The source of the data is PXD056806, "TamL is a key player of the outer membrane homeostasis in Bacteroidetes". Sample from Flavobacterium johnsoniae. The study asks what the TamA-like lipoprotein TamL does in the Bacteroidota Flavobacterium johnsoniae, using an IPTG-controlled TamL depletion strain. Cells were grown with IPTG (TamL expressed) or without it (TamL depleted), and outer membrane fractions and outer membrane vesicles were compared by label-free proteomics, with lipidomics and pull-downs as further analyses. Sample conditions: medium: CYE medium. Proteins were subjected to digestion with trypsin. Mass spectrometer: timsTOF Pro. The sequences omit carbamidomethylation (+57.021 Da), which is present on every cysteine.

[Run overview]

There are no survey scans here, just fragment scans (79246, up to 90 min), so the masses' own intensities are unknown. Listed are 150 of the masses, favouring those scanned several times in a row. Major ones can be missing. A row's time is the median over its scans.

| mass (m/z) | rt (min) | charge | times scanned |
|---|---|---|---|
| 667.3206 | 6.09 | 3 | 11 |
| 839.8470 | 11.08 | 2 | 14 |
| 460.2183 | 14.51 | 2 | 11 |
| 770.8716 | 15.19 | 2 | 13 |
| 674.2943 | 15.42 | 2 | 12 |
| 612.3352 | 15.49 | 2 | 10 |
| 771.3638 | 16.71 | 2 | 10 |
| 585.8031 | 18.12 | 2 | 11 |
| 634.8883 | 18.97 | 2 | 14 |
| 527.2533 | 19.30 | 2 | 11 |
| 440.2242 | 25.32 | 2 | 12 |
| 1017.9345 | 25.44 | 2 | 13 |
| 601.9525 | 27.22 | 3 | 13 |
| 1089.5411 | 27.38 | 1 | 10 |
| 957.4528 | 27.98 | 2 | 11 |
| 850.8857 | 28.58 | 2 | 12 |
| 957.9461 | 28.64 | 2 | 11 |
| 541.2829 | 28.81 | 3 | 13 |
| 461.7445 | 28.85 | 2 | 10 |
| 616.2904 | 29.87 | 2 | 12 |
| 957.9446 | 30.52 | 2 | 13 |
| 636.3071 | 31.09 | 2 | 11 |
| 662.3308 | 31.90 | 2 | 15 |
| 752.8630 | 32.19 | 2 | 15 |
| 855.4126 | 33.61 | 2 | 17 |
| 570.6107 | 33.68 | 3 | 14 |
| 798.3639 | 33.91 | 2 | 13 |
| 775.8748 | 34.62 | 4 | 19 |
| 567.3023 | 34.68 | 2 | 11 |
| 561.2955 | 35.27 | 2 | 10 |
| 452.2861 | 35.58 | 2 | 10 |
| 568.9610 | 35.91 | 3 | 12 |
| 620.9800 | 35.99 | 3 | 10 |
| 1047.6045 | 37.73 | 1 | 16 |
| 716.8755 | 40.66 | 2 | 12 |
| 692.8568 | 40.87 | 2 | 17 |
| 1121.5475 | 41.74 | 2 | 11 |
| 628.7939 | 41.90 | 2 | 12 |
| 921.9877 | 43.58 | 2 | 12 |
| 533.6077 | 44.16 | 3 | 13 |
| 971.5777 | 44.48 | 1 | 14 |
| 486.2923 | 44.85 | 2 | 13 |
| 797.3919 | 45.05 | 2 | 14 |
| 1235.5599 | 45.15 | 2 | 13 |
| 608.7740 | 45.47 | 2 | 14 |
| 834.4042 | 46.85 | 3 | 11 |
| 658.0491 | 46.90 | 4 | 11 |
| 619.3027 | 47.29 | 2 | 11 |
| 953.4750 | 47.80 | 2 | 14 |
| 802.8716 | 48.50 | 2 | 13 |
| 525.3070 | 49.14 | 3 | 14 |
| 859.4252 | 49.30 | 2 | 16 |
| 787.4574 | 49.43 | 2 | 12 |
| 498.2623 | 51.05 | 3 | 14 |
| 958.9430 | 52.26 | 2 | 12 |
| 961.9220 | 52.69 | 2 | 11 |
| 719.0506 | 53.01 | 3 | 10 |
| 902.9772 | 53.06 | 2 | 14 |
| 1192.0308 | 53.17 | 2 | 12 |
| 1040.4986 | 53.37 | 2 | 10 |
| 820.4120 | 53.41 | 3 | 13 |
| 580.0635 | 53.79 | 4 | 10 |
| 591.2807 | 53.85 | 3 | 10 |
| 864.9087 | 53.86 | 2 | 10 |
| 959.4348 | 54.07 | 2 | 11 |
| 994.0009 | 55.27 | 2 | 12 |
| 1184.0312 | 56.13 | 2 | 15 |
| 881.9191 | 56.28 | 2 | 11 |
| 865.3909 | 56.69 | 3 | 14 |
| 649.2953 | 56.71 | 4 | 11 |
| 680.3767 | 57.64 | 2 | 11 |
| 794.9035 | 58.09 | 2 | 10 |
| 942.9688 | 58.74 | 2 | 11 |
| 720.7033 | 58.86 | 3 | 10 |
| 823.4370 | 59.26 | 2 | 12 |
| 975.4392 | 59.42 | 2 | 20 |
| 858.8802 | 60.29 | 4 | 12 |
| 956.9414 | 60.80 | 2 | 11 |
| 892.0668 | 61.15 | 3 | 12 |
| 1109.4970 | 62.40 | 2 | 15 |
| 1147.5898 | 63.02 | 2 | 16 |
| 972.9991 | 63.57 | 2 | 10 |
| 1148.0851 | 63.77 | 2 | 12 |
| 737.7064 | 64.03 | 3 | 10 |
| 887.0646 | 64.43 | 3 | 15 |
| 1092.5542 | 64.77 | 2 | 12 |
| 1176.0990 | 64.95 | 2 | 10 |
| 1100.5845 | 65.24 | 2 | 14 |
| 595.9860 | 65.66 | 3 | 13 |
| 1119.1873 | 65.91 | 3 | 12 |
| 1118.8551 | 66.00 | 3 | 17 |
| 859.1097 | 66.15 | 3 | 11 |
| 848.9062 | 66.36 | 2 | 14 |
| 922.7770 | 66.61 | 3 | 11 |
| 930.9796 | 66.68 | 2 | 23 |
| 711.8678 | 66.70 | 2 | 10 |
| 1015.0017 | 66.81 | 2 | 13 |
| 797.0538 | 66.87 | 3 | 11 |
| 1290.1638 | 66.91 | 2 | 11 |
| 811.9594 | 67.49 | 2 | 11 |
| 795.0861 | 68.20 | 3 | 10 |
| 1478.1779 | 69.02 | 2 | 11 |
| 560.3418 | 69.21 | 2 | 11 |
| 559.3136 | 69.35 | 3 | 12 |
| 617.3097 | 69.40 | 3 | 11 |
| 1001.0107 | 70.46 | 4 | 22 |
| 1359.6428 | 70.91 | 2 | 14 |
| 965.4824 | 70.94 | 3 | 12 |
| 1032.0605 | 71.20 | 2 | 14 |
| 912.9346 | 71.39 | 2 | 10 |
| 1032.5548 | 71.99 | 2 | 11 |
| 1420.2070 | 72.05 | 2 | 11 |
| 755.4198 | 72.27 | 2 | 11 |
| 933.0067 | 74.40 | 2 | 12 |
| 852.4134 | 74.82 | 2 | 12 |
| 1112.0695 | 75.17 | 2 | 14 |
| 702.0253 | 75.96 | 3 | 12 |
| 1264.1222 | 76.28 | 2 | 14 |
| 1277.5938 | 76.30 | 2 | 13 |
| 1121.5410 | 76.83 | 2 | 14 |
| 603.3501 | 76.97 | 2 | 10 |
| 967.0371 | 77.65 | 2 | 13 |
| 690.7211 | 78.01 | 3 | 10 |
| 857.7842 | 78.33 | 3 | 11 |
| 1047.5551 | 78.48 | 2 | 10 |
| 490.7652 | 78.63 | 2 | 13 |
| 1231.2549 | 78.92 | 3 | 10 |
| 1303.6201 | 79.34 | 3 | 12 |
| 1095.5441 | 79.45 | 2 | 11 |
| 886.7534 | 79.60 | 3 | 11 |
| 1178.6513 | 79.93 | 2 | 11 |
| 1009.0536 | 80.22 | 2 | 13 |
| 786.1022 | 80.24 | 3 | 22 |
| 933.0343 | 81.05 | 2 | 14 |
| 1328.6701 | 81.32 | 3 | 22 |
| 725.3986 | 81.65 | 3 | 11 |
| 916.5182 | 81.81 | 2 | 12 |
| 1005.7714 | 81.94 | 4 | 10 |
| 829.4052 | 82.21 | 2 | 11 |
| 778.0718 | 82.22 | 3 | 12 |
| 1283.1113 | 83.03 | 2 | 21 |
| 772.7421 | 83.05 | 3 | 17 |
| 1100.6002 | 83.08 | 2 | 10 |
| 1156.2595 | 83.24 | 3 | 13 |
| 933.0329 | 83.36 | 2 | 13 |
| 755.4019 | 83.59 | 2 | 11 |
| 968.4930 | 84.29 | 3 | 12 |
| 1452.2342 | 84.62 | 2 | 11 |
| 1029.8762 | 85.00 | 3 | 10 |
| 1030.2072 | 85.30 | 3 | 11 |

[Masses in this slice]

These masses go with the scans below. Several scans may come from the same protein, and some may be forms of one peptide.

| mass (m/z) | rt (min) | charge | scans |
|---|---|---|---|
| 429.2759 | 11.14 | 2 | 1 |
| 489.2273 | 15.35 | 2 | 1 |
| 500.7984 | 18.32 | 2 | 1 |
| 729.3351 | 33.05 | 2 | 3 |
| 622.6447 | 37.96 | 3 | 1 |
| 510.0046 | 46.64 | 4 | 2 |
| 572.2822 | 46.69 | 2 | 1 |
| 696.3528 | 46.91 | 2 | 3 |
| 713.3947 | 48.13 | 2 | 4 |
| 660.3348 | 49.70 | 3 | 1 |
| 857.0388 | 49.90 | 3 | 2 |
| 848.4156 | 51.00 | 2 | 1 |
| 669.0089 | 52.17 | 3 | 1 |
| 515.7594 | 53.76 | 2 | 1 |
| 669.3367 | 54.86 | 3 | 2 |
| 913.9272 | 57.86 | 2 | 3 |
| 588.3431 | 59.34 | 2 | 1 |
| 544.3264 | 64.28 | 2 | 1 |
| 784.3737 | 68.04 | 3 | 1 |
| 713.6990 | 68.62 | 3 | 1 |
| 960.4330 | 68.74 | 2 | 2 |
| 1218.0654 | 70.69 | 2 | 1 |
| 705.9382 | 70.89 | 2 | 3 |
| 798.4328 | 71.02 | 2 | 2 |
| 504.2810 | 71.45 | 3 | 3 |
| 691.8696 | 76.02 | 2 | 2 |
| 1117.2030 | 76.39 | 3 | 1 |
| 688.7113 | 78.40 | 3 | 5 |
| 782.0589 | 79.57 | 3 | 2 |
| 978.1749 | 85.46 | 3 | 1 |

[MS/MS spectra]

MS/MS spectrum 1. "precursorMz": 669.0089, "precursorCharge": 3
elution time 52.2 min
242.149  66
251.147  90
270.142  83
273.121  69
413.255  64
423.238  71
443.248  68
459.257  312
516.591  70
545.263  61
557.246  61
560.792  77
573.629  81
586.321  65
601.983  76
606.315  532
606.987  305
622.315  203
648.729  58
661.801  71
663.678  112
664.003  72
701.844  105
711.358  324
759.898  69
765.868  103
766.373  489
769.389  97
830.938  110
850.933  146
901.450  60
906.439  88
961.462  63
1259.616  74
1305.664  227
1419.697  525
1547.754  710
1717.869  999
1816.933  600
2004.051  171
Annotated peaks: y4 at 459.26, y5 at 622.32, y6 at 769.39, y7 at 906.44, y9++ at 560.79, y11 at 1305.66, y12 at 1419.70, y13 at 1547.75, y14++ at 830.94, y15 at 1717.87, y16 at 1816.93, y16+++ at 606.32, b6 at 586.32, y12-NH3++ at 701.84, y13-NH3++ at 765.87, y15-NH3++ at 850.93, b3-H2O at 270.14, internal LQ at 242.15
Best hit: STVGLQNGQTIHFYPTNK
Reliability: near certain
Alternative assignments: none
From: DUF2723 domain-containing protein (SAMN05444388_101302, A0A1M6RAS5)

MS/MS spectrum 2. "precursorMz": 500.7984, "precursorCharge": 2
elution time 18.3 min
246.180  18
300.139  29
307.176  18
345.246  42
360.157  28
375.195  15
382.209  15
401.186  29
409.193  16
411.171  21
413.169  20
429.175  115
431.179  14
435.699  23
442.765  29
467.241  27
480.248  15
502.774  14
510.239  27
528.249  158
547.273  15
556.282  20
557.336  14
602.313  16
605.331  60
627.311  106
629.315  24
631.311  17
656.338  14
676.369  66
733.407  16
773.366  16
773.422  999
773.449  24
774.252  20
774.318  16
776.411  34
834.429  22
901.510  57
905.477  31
Annotated peaks: y2 at 246.18, y3 at 345.25, y5 at 605.33, y6 at 676.37, y7 at 773.42, y8 at 901.51, b6 at 656.34, internal PAM at 300.14, internal MEV at 360.16, internal PAME at 429.18, internal PAMEV at 528.25, internal PAMEVV at 627.31
Best hit: VKPAMEVVK
Reliability: near certain
Alternative assignments: none
From: Substrate import-associated zinc metallohydrolase lipoprotein (SAMN05444388_11093, A0A1M5SS23)

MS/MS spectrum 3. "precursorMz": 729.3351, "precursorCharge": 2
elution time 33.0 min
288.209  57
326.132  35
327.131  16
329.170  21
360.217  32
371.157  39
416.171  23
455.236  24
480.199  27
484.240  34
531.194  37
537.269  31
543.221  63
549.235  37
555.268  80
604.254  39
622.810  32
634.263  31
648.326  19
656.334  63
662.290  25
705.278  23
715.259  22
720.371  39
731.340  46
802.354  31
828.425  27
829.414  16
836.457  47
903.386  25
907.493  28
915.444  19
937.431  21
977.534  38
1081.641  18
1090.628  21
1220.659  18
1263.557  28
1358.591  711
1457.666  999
Annotated peaks: none made
Best hit: not identified

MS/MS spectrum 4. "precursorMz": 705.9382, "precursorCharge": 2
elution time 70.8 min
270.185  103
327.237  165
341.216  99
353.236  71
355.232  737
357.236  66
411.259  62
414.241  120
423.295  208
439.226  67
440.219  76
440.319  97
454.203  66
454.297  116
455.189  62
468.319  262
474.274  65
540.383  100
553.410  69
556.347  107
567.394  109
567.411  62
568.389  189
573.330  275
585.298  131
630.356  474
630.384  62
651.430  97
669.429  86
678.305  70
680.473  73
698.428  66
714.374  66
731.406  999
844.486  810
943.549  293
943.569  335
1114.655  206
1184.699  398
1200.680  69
Annotated peaks: y6 at 573.33, y7 at 630.36, y8 at 731.41, y9 at 844.49, y10 at 943.55, y13 at 1184.70, b4 at 355.23, b5 at 468.32, b6 at 567.39, b7 at 680.47, y8-NH3 at 714.37, y9-NH3++ at 414.24, a4 at 327.24, internal AGIV at 341.22
Best hit: LIAGIVLTGGGAQLK
Reliability: near certain
Alternative assignments: none
From: Cell division protein FtsA (ftsA, A5FIX0)

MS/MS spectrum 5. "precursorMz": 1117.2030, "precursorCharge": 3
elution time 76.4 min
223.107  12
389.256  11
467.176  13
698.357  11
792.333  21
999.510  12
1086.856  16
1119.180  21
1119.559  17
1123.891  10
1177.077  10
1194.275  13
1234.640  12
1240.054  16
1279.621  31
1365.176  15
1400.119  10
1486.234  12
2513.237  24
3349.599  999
Annotated peaks: y8 at 999.51, y22++ at 1279.62, b4 at 467.18, b7 at 792.33, b25++ at 1400.12, a2 at 223.11
Best hit: SYESDPLPISFTHSQYVGDNLDYVAYIQK
Reliability: toss-up
Alternative assignments: none
From: DUF2723 domain-containing protein (SAMN05444388_101302, A0A1M6RAS5), if the peptide is right

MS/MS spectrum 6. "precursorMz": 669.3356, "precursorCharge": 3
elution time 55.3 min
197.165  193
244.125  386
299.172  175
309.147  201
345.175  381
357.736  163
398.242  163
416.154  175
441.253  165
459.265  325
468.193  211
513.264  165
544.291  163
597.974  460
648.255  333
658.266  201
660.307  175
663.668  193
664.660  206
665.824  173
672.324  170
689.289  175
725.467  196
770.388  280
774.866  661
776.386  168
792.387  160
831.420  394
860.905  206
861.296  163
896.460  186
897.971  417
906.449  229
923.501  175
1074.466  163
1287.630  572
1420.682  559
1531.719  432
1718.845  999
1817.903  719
Relative to scan 1, the neutral mass is about 0.98 Da heavier. Shared peaks include that scan's y4 and y7. Shifted by that mass, divided by the ion's charge: that scan's y12 to 1420.68, y14++ to 831.42, y15 to 1718.85, y16 to 1817.90.
Annotated peaks: y4 at 459.27, y7 at 906.45, y12 at 1420.68, y13++ at 774.87, y14++ at 831.42, y15 at 1718.85, y16 at 1817.90, b4 at 345.18, y2-NH3 at 244.13, y4-H2O at 441.25, y11-H2O at 1287.63, y13-NH3 at 1531.72, prec-NH3+++ at 663.67, internal GLQ at 299.17, internal VGLQ at 398.24
Best hit: STVGLQN(+0.98)GQTIHFYPTNK
Reliability: likely
Alternative assignments: STVGLQNGQ(+0.98)TIHFYPTNK [long shot]
From: DUF2723 domain-containing protein (SAMN05444388_101302, A0A1M6RAS5)

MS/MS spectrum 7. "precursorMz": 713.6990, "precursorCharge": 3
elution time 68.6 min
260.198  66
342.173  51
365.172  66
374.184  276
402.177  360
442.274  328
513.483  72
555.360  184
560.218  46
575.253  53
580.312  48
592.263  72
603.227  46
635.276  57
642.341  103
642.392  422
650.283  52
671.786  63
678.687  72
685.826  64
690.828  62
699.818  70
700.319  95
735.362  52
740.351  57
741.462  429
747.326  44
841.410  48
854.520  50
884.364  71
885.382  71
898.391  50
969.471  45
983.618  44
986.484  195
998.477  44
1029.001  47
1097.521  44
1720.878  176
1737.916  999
Annotated peaks: y4 at 442.27, y5 at 555.36, y6 at 642.39, y7 at 741.46, y16 at 1737.92, b4 at 402.18, b13++ at 699.82, y16-NH3 at 1720.88, b14-H2O++ at 740.35, a4 at 374.18, b13++ M+1 at 700.32
Best hit: GSAWPGENKDNEIVSIPGLR
Reliability: very likely
Alternative assignments: none
From: Cell division protein FtsA (ftsA, A5FIX0)

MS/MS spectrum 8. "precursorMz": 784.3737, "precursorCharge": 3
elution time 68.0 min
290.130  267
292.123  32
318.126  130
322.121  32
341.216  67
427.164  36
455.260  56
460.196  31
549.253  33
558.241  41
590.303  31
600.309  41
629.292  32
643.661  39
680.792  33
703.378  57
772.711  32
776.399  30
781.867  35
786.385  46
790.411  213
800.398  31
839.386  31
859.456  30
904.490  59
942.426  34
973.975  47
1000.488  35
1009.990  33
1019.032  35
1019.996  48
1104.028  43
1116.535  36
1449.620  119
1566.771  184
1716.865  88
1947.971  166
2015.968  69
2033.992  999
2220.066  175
Annotated peaks: y3 at 341.22, y4 at 455.26, y6 at 703.38, y7 at 790.41, y15 at 1716.87, y17++ at 973.98, y18 at 2033.99, y19 at 2220.07, b2 at 318.13, y18-H2O at 2015.97, a2 at 290.13
Best hit: MWSTETGHIQNYISFTNPPK
Reliability: very likely
Alternative assignments: none
From: DUF2723 domain-containing protein (SAMN05444388_101302, A0A1M6RAS5)

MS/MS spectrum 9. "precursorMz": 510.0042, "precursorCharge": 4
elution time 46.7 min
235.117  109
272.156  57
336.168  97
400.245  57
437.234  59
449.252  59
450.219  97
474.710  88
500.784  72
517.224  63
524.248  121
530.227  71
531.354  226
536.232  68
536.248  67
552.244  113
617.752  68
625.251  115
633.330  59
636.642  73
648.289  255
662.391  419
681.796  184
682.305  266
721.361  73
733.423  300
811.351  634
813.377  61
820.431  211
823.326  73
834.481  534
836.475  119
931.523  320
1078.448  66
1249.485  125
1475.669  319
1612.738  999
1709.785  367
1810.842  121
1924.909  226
Annotated peaks: y5 at 648.29, y6 at 811.35, y7++ at 474.71, y10++ at 625.25, y11++ at 681.80, y12 at 1475.67, y13 at 1612.74, y14 at 1709.79, y15 at 1810.84, y4-NH3 at 517.22, y8-H2O++ at 530.23, internal TPH at 336.17, internal LTPH at 449.25
Best hit: ILTPHILGDEHYNCAQR
Reliability: near certain
Alternative assignments: none
From: ATP synthase subunit beta (atpD, A5FLS1)
Probable second peptide in the scan: SPTAMLGTIK (2+), giving y5 at 531.35, y6 at 662.39, y7 at 733.42, y8 at 834.48, y9 at 931.52

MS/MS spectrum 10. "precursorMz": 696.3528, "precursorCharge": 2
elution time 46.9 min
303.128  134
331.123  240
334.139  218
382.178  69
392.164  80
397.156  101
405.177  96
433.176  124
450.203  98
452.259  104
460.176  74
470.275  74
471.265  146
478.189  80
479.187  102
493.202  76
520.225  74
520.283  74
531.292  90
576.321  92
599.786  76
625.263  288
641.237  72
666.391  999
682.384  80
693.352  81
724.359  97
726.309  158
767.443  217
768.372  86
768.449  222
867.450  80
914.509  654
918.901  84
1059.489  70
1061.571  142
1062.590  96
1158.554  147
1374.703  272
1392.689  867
Annotated peaks: y4 at 470.28, y6 at 666.39, y7 at 767.44, y8 at 914.51, y9 at 1061.57, y9++ at 531.29, b4 at 331.12, b5 at 478.19, b6 at 625.26, b7 at 726.31, b10 at 1059.49, b11 at 1158.55, y4-H2O at 452.26, b5-H2O at 460.18, a4 at 303.13, internal GEF at 334.14
Best hit: SGGEFFTPVHVSK
Reliability: near certain
Alternative assignments: none
From: site-specific DNA-methyltransferase (adenine-specific) (Fjoh_4393, A5FBM8)

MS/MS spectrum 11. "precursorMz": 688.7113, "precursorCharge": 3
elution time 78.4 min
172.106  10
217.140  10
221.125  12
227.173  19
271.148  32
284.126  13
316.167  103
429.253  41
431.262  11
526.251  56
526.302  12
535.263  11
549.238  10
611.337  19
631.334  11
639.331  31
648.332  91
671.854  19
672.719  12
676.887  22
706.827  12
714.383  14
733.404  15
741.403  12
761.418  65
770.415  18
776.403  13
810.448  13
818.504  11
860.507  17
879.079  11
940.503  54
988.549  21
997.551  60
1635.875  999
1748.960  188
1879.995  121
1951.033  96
Annotated peaks: y5 at 648.33, y6 at 761.42, y8 at 997.55, y11++ at 676.89, y12++ at 741.40, y14 at 1635.88, y15 at 1748.96, y16 at 1880.00, y16++ at 940.50, y17 at 1951.03, b3 at 316.17, b4 at 429.25, b5 at 526.30, internal PGE at 284.13, internal PGEEI at 526.25, internal PGEEII at 639.33
Best hit: LAMLPGEEIIHVLPQEFK
Reliability: near certain
Alternative assignments: none
From: Cell division protein FtsA (ftsA, A5FIX0)

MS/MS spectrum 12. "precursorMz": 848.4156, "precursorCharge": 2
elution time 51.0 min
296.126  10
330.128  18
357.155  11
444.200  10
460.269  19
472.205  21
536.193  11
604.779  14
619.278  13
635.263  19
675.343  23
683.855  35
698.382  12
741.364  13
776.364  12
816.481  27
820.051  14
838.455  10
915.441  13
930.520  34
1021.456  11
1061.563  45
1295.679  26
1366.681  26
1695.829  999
Annotated peaks: y4 at 460.27, y7 at 816.48, y8 at 930.52, y9 at 1061.56, y11 at 1295.68, y12 at 1366.68, y12++ at 683.86, y13++ at 741.36, b3 at 330.13, b5 at 472.21, b6 at 635.26, y12-NH3++ at 675.34, prec at 1695.83
Best hit: DVDAAYMNKVELEAK
Reliability: near certain
Alternative assignments: none
From: Keratin, type II cytoskeletal 5 (KRT5, P13647, Homo sapiens) (or a close relative), a common contaminant

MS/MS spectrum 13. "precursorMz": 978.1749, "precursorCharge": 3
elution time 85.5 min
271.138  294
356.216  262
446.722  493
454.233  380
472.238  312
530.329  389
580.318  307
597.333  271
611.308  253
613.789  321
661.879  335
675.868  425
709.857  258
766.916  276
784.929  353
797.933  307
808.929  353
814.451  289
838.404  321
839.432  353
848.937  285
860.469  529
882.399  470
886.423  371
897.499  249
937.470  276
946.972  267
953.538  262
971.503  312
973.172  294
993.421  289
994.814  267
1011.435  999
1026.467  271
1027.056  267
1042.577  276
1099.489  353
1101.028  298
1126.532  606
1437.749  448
Annotated peaks: y4 at 454.23, y8 at 882.40, y9 at 1011.44, y15++ at 839.43, y17++ at 946.97, b6 at 597.33, y9-H2O at 993.42, y13-H2O++ at 709.86, b6-NH3 at 580.32
Best hit: GVVNNITQTIQSIQQAILEAENNSGYK
Reliability: toss-up
Alternative assignments: none
From: Cell division protein FtsA (ftsA, A5FIX0), if the peptide is right

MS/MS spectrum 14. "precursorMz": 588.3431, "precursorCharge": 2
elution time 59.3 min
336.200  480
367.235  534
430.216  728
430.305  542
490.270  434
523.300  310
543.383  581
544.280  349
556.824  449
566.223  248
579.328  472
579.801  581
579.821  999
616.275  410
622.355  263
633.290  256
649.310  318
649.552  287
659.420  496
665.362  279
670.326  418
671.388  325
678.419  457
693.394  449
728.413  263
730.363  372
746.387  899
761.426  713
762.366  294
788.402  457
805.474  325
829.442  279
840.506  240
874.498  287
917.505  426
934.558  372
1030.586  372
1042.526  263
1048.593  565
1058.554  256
Annotated peaks: y4 at 430.31, y5 at 543.38, y7 at 805.47, b5 at 633.29, b6 at 746.39, b5-NH3 at 616.28, prec-H2O++ at 579.33, prec-NH3++ at 579.82
Best hit: KNQFDILGIK
Reliability: likely
Alternative assignments: M(+15.99)EIKDLLVAK [long shot]
From: Beta-lactamase (Fjoh_3817, A5FD95), if the peptide is right

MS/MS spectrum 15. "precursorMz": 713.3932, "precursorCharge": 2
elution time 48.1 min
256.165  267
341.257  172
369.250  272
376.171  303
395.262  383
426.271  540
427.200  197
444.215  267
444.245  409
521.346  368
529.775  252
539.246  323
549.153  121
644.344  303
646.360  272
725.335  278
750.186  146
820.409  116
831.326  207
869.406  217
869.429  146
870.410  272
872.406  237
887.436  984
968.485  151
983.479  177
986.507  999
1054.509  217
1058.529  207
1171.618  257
Annotated peaks: y7 at 887.44, y7++ at 444.22, b4 at 426.27, y7-H2O at 869.43, y7-NH3 at 870.41, y8-NH3 at 983.48, b5-H2O at 521.35
Best hit: LIAQLAM(+15.99)HKQEK
Reliability: toss-up
Alternative assignments: none
From: site-specific DNA-methyltransferase (adenine-specific) (Fjoh_4393, A5FBM8), if the peptide is right

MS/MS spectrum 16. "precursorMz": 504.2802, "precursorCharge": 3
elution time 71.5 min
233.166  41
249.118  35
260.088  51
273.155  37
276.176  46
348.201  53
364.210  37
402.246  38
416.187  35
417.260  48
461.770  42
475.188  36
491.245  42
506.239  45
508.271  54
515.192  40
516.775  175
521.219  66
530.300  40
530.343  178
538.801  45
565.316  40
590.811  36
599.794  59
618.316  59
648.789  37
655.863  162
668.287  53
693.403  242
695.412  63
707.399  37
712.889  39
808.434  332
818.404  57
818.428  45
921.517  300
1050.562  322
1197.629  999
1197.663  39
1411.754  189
Annotated peaks: y3 at 417.26, y4 at 530.34, y5 at 693.40, y6 at 808.43, y7 at 921.52, y8 at 1050.56, y9 at 1197.63, y10++ at 655.86, y11 at 1411.75, b7 at 818.43, y8-H2O++ at 516.78, y9-NH3++ at 590.81
Best hit: VTLFELDYLNRK
Reliability: near certain
Alternative assignments: none
From: Substrate import-associated zinc metallohydrolase lipoprotein (SAMN05444388_11093, A0A1M5SS23)

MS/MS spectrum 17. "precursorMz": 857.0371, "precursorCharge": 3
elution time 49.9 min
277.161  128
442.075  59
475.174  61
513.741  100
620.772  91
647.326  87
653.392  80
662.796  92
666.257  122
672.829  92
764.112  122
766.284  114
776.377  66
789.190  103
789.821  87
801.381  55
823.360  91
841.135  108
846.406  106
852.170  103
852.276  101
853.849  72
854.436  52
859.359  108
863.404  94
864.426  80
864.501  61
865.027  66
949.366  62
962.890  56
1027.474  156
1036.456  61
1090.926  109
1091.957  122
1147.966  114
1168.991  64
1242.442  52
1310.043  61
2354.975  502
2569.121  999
Annotated peaks: y5 at 647.33, y6 at 776.38, y7 at 863.40, y8++ at 513.74, y20 at 2354.98, b15++ at 853.85, b19++ at 1090.93, y20-H2O++ at 1168.99
Best hit: TLNDEGTHASDLCEYSEEEITR
Reliability: very likely
Alternative assignments: none
From: 3-isopropylmalate dehydrogenase (leuB, A5FFY7)

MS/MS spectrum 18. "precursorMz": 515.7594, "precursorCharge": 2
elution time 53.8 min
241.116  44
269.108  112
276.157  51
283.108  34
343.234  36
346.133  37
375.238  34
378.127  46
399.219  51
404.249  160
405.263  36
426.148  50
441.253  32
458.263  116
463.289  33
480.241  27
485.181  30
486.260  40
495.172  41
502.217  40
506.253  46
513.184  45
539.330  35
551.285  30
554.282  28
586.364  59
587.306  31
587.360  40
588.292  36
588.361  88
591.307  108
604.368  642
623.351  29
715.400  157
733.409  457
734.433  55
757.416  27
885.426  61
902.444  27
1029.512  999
Annotated peaks: none made
Best hit: none found

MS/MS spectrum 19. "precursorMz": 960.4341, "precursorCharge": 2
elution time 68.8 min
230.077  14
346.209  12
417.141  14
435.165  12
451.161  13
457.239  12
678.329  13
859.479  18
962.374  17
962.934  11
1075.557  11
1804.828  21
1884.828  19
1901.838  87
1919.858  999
Annotated peaks: y3 at 346.21, y7 at 859.48, y11++ at 678.33, y15 at 1804.83, b2 at 230.08, y4-H2O at 457.24, y9-H2O at 1075.56, b4-NH3 at 417.14, prec at 1919.86
Best hit: DNFGMDFYALRDEAQK
Reliability: very likely
Alternative assignments: none
From: Substrate import-associated zinc metallohydrolase lipoprotein (SAMN05444388_11093, A0A1M5SS23)

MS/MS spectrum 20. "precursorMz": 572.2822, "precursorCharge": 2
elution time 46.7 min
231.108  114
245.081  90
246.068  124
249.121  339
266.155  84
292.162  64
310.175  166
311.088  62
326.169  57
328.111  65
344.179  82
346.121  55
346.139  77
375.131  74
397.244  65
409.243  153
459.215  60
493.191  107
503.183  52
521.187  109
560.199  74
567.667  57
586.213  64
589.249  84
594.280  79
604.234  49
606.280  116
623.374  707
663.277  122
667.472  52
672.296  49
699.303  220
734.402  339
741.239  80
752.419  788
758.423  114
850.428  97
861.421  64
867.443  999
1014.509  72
Annotated peaks: y2 at 310.18, y3 at 409.24, y5 at 623.37, y6 at 752.42, y7 at 867.44, y8 at 1014.51, b4 at 521.19, y6-H2O at 734.40, a2 at 249.12, a4 at 493.19, internal ETI-H2O at 326.17, internal DET-H2O at 328.11, internal ETI at 344.18, internal DET at 346.12
Best hit: EFDETIVYK
Reliability: near certain
Alternative assignments: none
From: Thiol-disulfide isomerase or thioredoxin (SAMN05444388_101701, A0A1M5H5D7)

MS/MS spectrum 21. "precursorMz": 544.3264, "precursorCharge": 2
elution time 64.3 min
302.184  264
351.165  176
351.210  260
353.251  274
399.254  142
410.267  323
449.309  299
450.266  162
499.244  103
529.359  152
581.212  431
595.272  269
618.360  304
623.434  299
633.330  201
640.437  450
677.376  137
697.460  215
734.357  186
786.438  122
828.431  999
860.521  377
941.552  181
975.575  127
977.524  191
Annotated peaks: none made
Best hit: unassigned

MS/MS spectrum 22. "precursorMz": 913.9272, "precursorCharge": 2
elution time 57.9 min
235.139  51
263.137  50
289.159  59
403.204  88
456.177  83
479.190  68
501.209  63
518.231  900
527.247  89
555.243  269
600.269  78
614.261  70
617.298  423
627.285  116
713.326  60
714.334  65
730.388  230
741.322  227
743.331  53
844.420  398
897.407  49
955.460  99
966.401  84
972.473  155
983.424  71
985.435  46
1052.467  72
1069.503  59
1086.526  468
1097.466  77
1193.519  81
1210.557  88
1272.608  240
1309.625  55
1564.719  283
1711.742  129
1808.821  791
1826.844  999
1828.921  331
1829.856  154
Annotated peaks: y2 at 289.16, y3 at 403.20, y4 at 518.23, y5 at 617.30, y6 at 730.39, y7 at 844.42, y8 at 972.47, y9 at 1086.53, y10 at 1272.61, y12 at 1564.72, b2 at 263.14, b4 at 555.24, b5 at 741.32, b7 at 983.42, b8 at 1097.47, b9 at 1210.56, b10 at 1309.63, y4-NH3 at 501.21, y5-NH3 at 600.27, y8-NH3 at 955.46, y9-NH3 at 1069.50, b7-NH3 at 966.40, b9-NH3 at 1193.52, a4 at 527.25, a5 at 713.33, prec at 1826.84, internal YYE at 456.18, internal YEW at 479.19
Best hit: VYYEWNQNLVDNNR
Reliability: near certain
Alternative assignments: none
From: Substrate import-associated zinc metallohydrolase lipoprotein (SAMN05444388_11093, A0A1M5SS23)

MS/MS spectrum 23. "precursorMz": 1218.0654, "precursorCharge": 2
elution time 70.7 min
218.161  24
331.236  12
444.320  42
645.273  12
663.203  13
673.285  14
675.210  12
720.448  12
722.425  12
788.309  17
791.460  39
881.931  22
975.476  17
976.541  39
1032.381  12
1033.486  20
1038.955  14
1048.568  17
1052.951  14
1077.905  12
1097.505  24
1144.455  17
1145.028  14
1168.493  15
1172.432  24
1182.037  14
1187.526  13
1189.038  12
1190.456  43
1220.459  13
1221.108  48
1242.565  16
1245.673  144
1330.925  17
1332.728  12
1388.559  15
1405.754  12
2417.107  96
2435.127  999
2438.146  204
Annotated peaks: y3 at 331.24, y4 at 444.32, y7 at 791.46, y9 at 976.54, y12 at 1245.67, y13 at 1332.73, y17++ at 881.93, b5 at 673.29, b6 at 788.31, b8 at 1032.38, b10 at 1190.46, b12 at 1388.56, b10-H2O at 1172.43, prec at 2435.13
Best hit: IEEWDDDEASPTAGQAEFIIAK
Reliability: very likely
Alternative assignments: none
From: Replicative DNA helicase (SAMN05444388_10320, A0A1M7E2D5)

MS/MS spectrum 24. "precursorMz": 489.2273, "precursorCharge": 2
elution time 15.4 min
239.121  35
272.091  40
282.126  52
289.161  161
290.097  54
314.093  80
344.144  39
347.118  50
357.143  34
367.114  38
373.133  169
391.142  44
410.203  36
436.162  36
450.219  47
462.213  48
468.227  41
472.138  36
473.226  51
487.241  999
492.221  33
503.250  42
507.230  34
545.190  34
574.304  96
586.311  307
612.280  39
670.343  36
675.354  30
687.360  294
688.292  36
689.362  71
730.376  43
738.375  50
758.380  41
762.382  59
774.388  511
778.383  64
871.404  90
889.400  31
Annotated peaks: none made
Best hit: not identified

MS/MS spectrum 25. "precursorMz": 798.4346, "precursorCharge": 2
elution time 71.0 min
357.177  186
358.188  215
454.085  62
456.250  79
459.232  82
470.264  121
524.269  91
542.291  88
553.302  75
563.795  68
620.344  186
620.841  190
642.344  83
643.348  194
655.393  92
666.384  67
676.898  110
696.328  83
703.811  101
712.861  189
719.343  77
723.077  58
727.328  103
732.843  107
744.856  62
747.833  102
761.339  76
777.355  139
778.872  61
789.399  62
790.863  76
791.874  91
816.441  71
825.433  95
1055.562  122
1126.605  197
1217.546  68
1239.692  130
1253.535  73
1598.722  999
Annotated peaks: y9 at 1055.56, y10 at 1126.61, y10++ at 563.80, y11 at 1239.69, y11++ at 620.34, y12++ at 676.90, b3 at 357.18, b4 at 470.26, b6 at 642.34, b5-NH3 at 524.27, y11++ M+1 at 620.84
Best hit: NEIIATICNAVIHK
Reliability: very likely
Alternative assignments: none
From: Uncharacterized protein (Fjoh_4367, A5FBP1)

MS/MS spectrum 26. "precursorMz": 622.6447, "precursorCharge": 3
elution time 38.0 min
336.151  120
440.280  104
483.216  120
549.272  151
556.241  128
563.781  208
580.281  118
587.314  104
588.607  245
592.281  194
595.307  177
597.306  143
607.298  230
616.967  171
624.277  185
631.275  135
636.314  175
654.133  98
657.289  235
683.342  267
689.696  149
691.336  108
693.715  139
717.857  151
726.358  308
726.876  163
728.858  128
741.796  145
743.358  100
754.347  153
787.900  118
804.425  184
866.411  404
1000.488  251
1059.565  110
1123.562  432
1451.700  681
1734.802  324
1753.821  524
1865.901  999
Annotated peaks: y8 at 866.41, y10 at 1123.56, y12++ at 683.34, y13++ at 726.88, b7 at 743.36, b9 at 1000.49, b10++ at 549.27, y6-CH4SO at 592.28, y13-H2O++ at 717.86, y16-H2O at 1734.80, b5-H2O at 483.22, b11-NH3++ at 597.31, prec-NH3+++ at 616.97, prec at 1865.90
Best hit: IDGQSEIKEPIGM(+15.99)YGGR
Reliability: very likely
Alternative assignments: none
From: Cell division protein FtsA (ftsA, A5FIX0)

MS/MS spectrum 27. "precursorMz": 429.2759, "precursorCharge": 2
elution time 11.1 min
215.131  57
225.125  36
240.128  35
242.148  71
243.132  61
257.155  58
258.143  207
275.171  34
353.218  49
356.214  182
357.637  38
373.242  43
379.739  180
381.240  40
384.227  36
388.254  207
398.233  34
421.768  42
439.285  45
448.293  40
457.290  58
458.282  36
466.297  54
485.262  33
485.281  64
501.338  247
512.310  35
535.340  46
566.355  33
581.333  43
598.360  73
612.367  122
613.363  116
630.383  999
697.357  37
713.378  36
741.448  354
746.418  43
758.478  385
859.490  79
Annotated peaks: y2 at 275.17, y3 at 388.25, y4 at 501.34, y5 at 630.38, y6 at 758.48, y6++ at 379.74, y2-NH3 at 258.14, y5-H2O at 612.37, y5-NH3 at 613.36, y6-NH3 at 741.45, b5-NH3 at 566.36, internal EI-H2O at 225.13, internal LQ at 242.15, internal EI at 243.13
Best hit: VKEILQK
Reliability: very likely
Alternative assignments: none
From: ATP synthase subunit beta (atpD, A5FLS1)

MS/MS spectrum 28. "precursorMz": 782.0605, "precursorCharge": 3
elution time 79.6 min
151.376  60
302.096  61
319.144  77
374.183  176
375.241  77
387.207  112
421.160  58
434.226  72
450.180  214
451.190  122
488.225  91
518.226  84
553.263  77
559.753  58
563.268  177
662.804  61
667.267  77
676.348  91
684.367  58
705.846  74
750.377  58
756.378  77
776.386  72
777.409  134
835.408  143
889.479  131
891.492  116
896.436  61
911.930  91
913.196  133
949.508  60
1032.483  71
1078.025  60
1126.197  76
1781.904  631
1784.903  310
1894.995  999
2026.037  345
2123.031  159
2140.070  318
Annotated peaks: y8 at 889.48, y12++ at 684.37, y14++ at 777.41, y16 at 1781.90, y17 at 1895.00, y18 at 2026.04, y19 at 2140.07, b3 at 319.14, b4 at 450.18, b5 at 563.27, b6 at 676.35, y19-NH3 at 2123.03, b12-H2O++ at 662.80, prec-NH3+++ at 776.39, internal DGE at 302.10
Best hit: GFNMIIDGELDHLPEAAFNLK
Reliability: very likely
Alternative assignments: none
From: ATP synthase subunit beta (atpD, A5FLS1)

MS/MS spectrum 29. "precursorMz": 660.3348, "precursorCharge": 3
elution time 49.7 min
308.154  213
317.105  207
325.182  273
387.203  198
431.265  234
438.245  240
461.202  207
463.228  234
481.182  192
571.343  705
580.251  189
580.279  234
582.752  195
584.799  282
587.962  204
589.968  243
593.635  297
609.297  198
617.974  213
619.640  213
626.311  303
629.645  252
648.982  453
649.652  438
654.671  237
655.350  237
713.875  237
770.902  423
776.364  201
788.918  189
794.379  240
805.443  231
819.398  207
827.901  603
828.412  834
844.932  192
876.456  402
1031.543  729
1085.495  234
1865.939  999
Annotated peaks: y5 at 571.34, y7 at 805.44, y9 at 1031.54, y10++ at 584.80, y15++ at 827.90, y16+++ at 589.97, b3 at 325.18, y15-NH3++ at 819.40, b3-NH3 at 308.15, internal PEAY at 461.20, internal VHPE at 463.23
Best hit: NPLDNSAVHPEAYPVVEK
Reliability: very likely
Alternative assignments: none
From: S1 motif domain-containing protein (SAMN05444388_101924, A0A1M5HMM2)

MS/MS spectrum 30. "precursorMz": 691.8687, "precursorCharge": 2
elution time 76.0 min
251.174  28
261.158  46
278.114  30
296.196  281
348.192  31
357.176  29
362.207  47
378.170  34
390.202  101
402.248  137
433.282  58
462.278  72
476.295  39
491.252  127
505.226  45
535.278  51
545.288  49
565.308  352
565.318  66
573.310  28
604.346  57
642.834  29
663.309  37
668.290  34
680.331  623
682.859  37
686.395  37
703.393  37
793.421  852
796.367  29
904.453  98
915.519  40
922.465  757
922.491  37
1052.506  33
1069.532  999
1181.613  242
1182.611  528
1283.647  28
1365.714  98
Compared with scan 16, the neutral mass is about 128.10 Da lighter. Shifted by that mass: scan 16's y4 to 402.25 (y3 here), y5 to 565.31 (y4 here), y6 to 680.33 (y5 here), y7 to 793.42 (y6 here), y8 to 922.47 (y7 here).
Annotated peaks: y3 at 402.25, y4 at 565.31, y5 at 680.33, y6 at 793.42, y7 at 922.47, y8 at 1069.53, y8++ at 535.28, y9 at 1182.61, y10 at 1283.65, b6 at 703.39, y5-NH3 at 663.31, y7-H2O at 904.45, y8-NH3 at 1052.51, b3-H2O at 296.20, prec-H2O++ at 682.86, internal LF at 261.16, internal TLF at 362.21, internal LFE at 390.20, internal TLFE at 491.25, internal FELD at 505.23
Best hit: VTLFELDYLNR
Reliability: near certain
Alternative assignments: none
From: Substrate import-associated zinc metallohydrolase lipoprotein (SAMN05444388_11093, A0A1M5SS23)

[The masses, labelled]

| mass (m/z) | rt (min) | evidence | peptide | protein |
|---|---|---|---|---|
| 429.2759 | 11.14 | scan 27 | VKEILQK | atpD |
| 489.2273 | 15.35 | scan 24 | unassigned | - |
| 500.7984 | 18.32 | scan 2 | VKPAMEVVK | Substrate import-associated zinc metallohydrolase lipoprotein (A0A1M5SS23) |
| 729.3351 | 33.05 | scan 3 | unassigned | - |
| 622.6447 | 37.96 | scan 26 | IDGQSEIKEPIGM(+15.99)YGGR | ftsA |
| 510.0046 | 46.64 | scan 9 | ILTPHILGDEHYNCAQR | atpD |
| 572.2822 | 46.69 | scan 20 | EFDETIVYK | Thiol-disulfide isomerase or thioredoxin (A0A1M5H5D7) |
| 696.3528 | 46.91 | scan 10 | SGGEFFTPVHVSK | site-specific DNA-methyltransferase (adenine-specific) (A5FBM8) |
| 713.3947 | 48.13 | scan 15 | LIAQLAM(+15.99)HKQEK (uncertain) | site-specific DNA-methyltransferase (adenine-specific) (A5FBM8), if the peptide is right |
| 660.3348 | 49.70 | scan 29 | NPLDNSAVHPEAYPVVEK | S1 motif domain-containing protein (A0A1M5HMM2) |
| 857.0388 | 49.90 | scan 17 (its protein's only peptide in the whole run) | TLNDEGTHASDLCEYSEEEITR | leuB (rests on one peptide) |
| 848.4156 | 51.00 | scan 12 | DVDAAYMNKVELEAK | KRT5 of Homo sapiens (or a close relative), a contaminant |
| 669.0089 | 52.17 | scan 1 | STVGLQNGQTIHFYPTNK | DUF2723 domain-containing protein (A0A1M6RAS5) |
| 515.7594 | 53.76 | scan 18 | unassigned | - |
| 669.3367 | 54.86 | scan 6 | STVGLQN(+0.98)GQTIHFYPTNK (site uncertain) | DUF2723 domain-containing protein (A0A1M6RAS5) |
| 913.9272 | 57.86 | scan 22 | VYYEWNQNLVDNNR | Substrate import-associated zinc metallohydrolase lipoprotein (A0A1M5SS23) |
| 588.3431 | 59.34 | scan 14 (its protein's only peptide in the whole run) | KNQFDILGIK (uncertain) | Beta-lactamase (A5FD95), if the peptide is right (rests on one peptide) |
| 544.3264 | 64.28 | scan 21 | unassigned | - |
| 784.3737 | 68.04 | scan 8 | MWSTETGHIQNYISFTNPPK | DUF2723 domain-containing protein (A0A1M6RAS5) |
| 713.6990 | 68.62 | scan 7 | GSAWPGENKDNEIVSIPGLR | ftsA |
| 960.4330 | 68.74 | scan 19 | DNFGMDFYALRDEAQK | Substrate import-associated zinc metallohydrolase lipoprotein (A0A1M5SS23) |
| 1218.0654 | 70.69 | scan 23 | IEEWDDDEASPTAGQAEFIIAK | Replicative DNA helicase (A0A1M7E2D5) |
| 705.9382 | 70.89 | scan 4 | LIAGIVLTGGGAQLK | ftsA |
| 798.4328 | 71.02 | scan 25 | NEIIATICNAVIHK | Uncharacterized protein (A5FBP1) |
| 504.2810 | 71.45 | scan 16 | VTLFELDYLNRK | Substrate import-associated zinc metallohydrolase lipoprotein (A0A1M5SS23) |
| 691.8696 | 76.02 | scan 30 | VTLFELDYLNR | Substrate import-associated zinc metallohydrolase lipoprotein (A0A1M5SS23) |
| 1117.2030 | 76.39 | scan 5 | SYESDPLPISFTHSQYVGDNLDYVAYIQK (uncertain) | DUF2723 domain-containing protein (A0A1M6RAS5), if the peptide is right |
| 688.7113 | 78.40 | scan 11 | LAMLPGEEIIHVLPQEFK | ftsA |
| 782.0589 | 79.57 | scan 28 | GFNMIIDGELDHLPEAAFNLK | atpD |
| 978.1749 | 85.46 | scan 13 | GVVNNITQTIQSIQQAILEAENNSGYK (uncertain) | ftsA, if the peptide is right |

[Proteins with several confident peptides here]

- Scans 1, 6 and 8: 2 peptides of DUF2723 domain-containing protein (SAMN05444388_101302, A0A1M6RAS5). These scans cover residues 404-423 and 801-818 of its 1093 residues. Scan 5 may belong here too.
- Scans 2, 16, 19, 22 and 30: 5 peptides of Substrate import-associated zinc metallohydrolase lipoprotein (SAMN05444388_11093, A0A1M5SS23). These scans cover residues 61-74, 84-92, 141-152 and 265-280 of its 288 residues.
- Scans 4, 7, 11 and 26: 4 peptides of Cell division protein FtsA (ftsA, A5FIX0). These scans cover residues 118-152, 261-280 and 323-337 of its 470 residues. Scan 13 may belong here too.
- Scans 9, 27 and 28: 3 peptides of ATP synthase subunit beta (atpD, A5FLS1). These scans cover residues 383-406 and 466-486 of its 503 residues.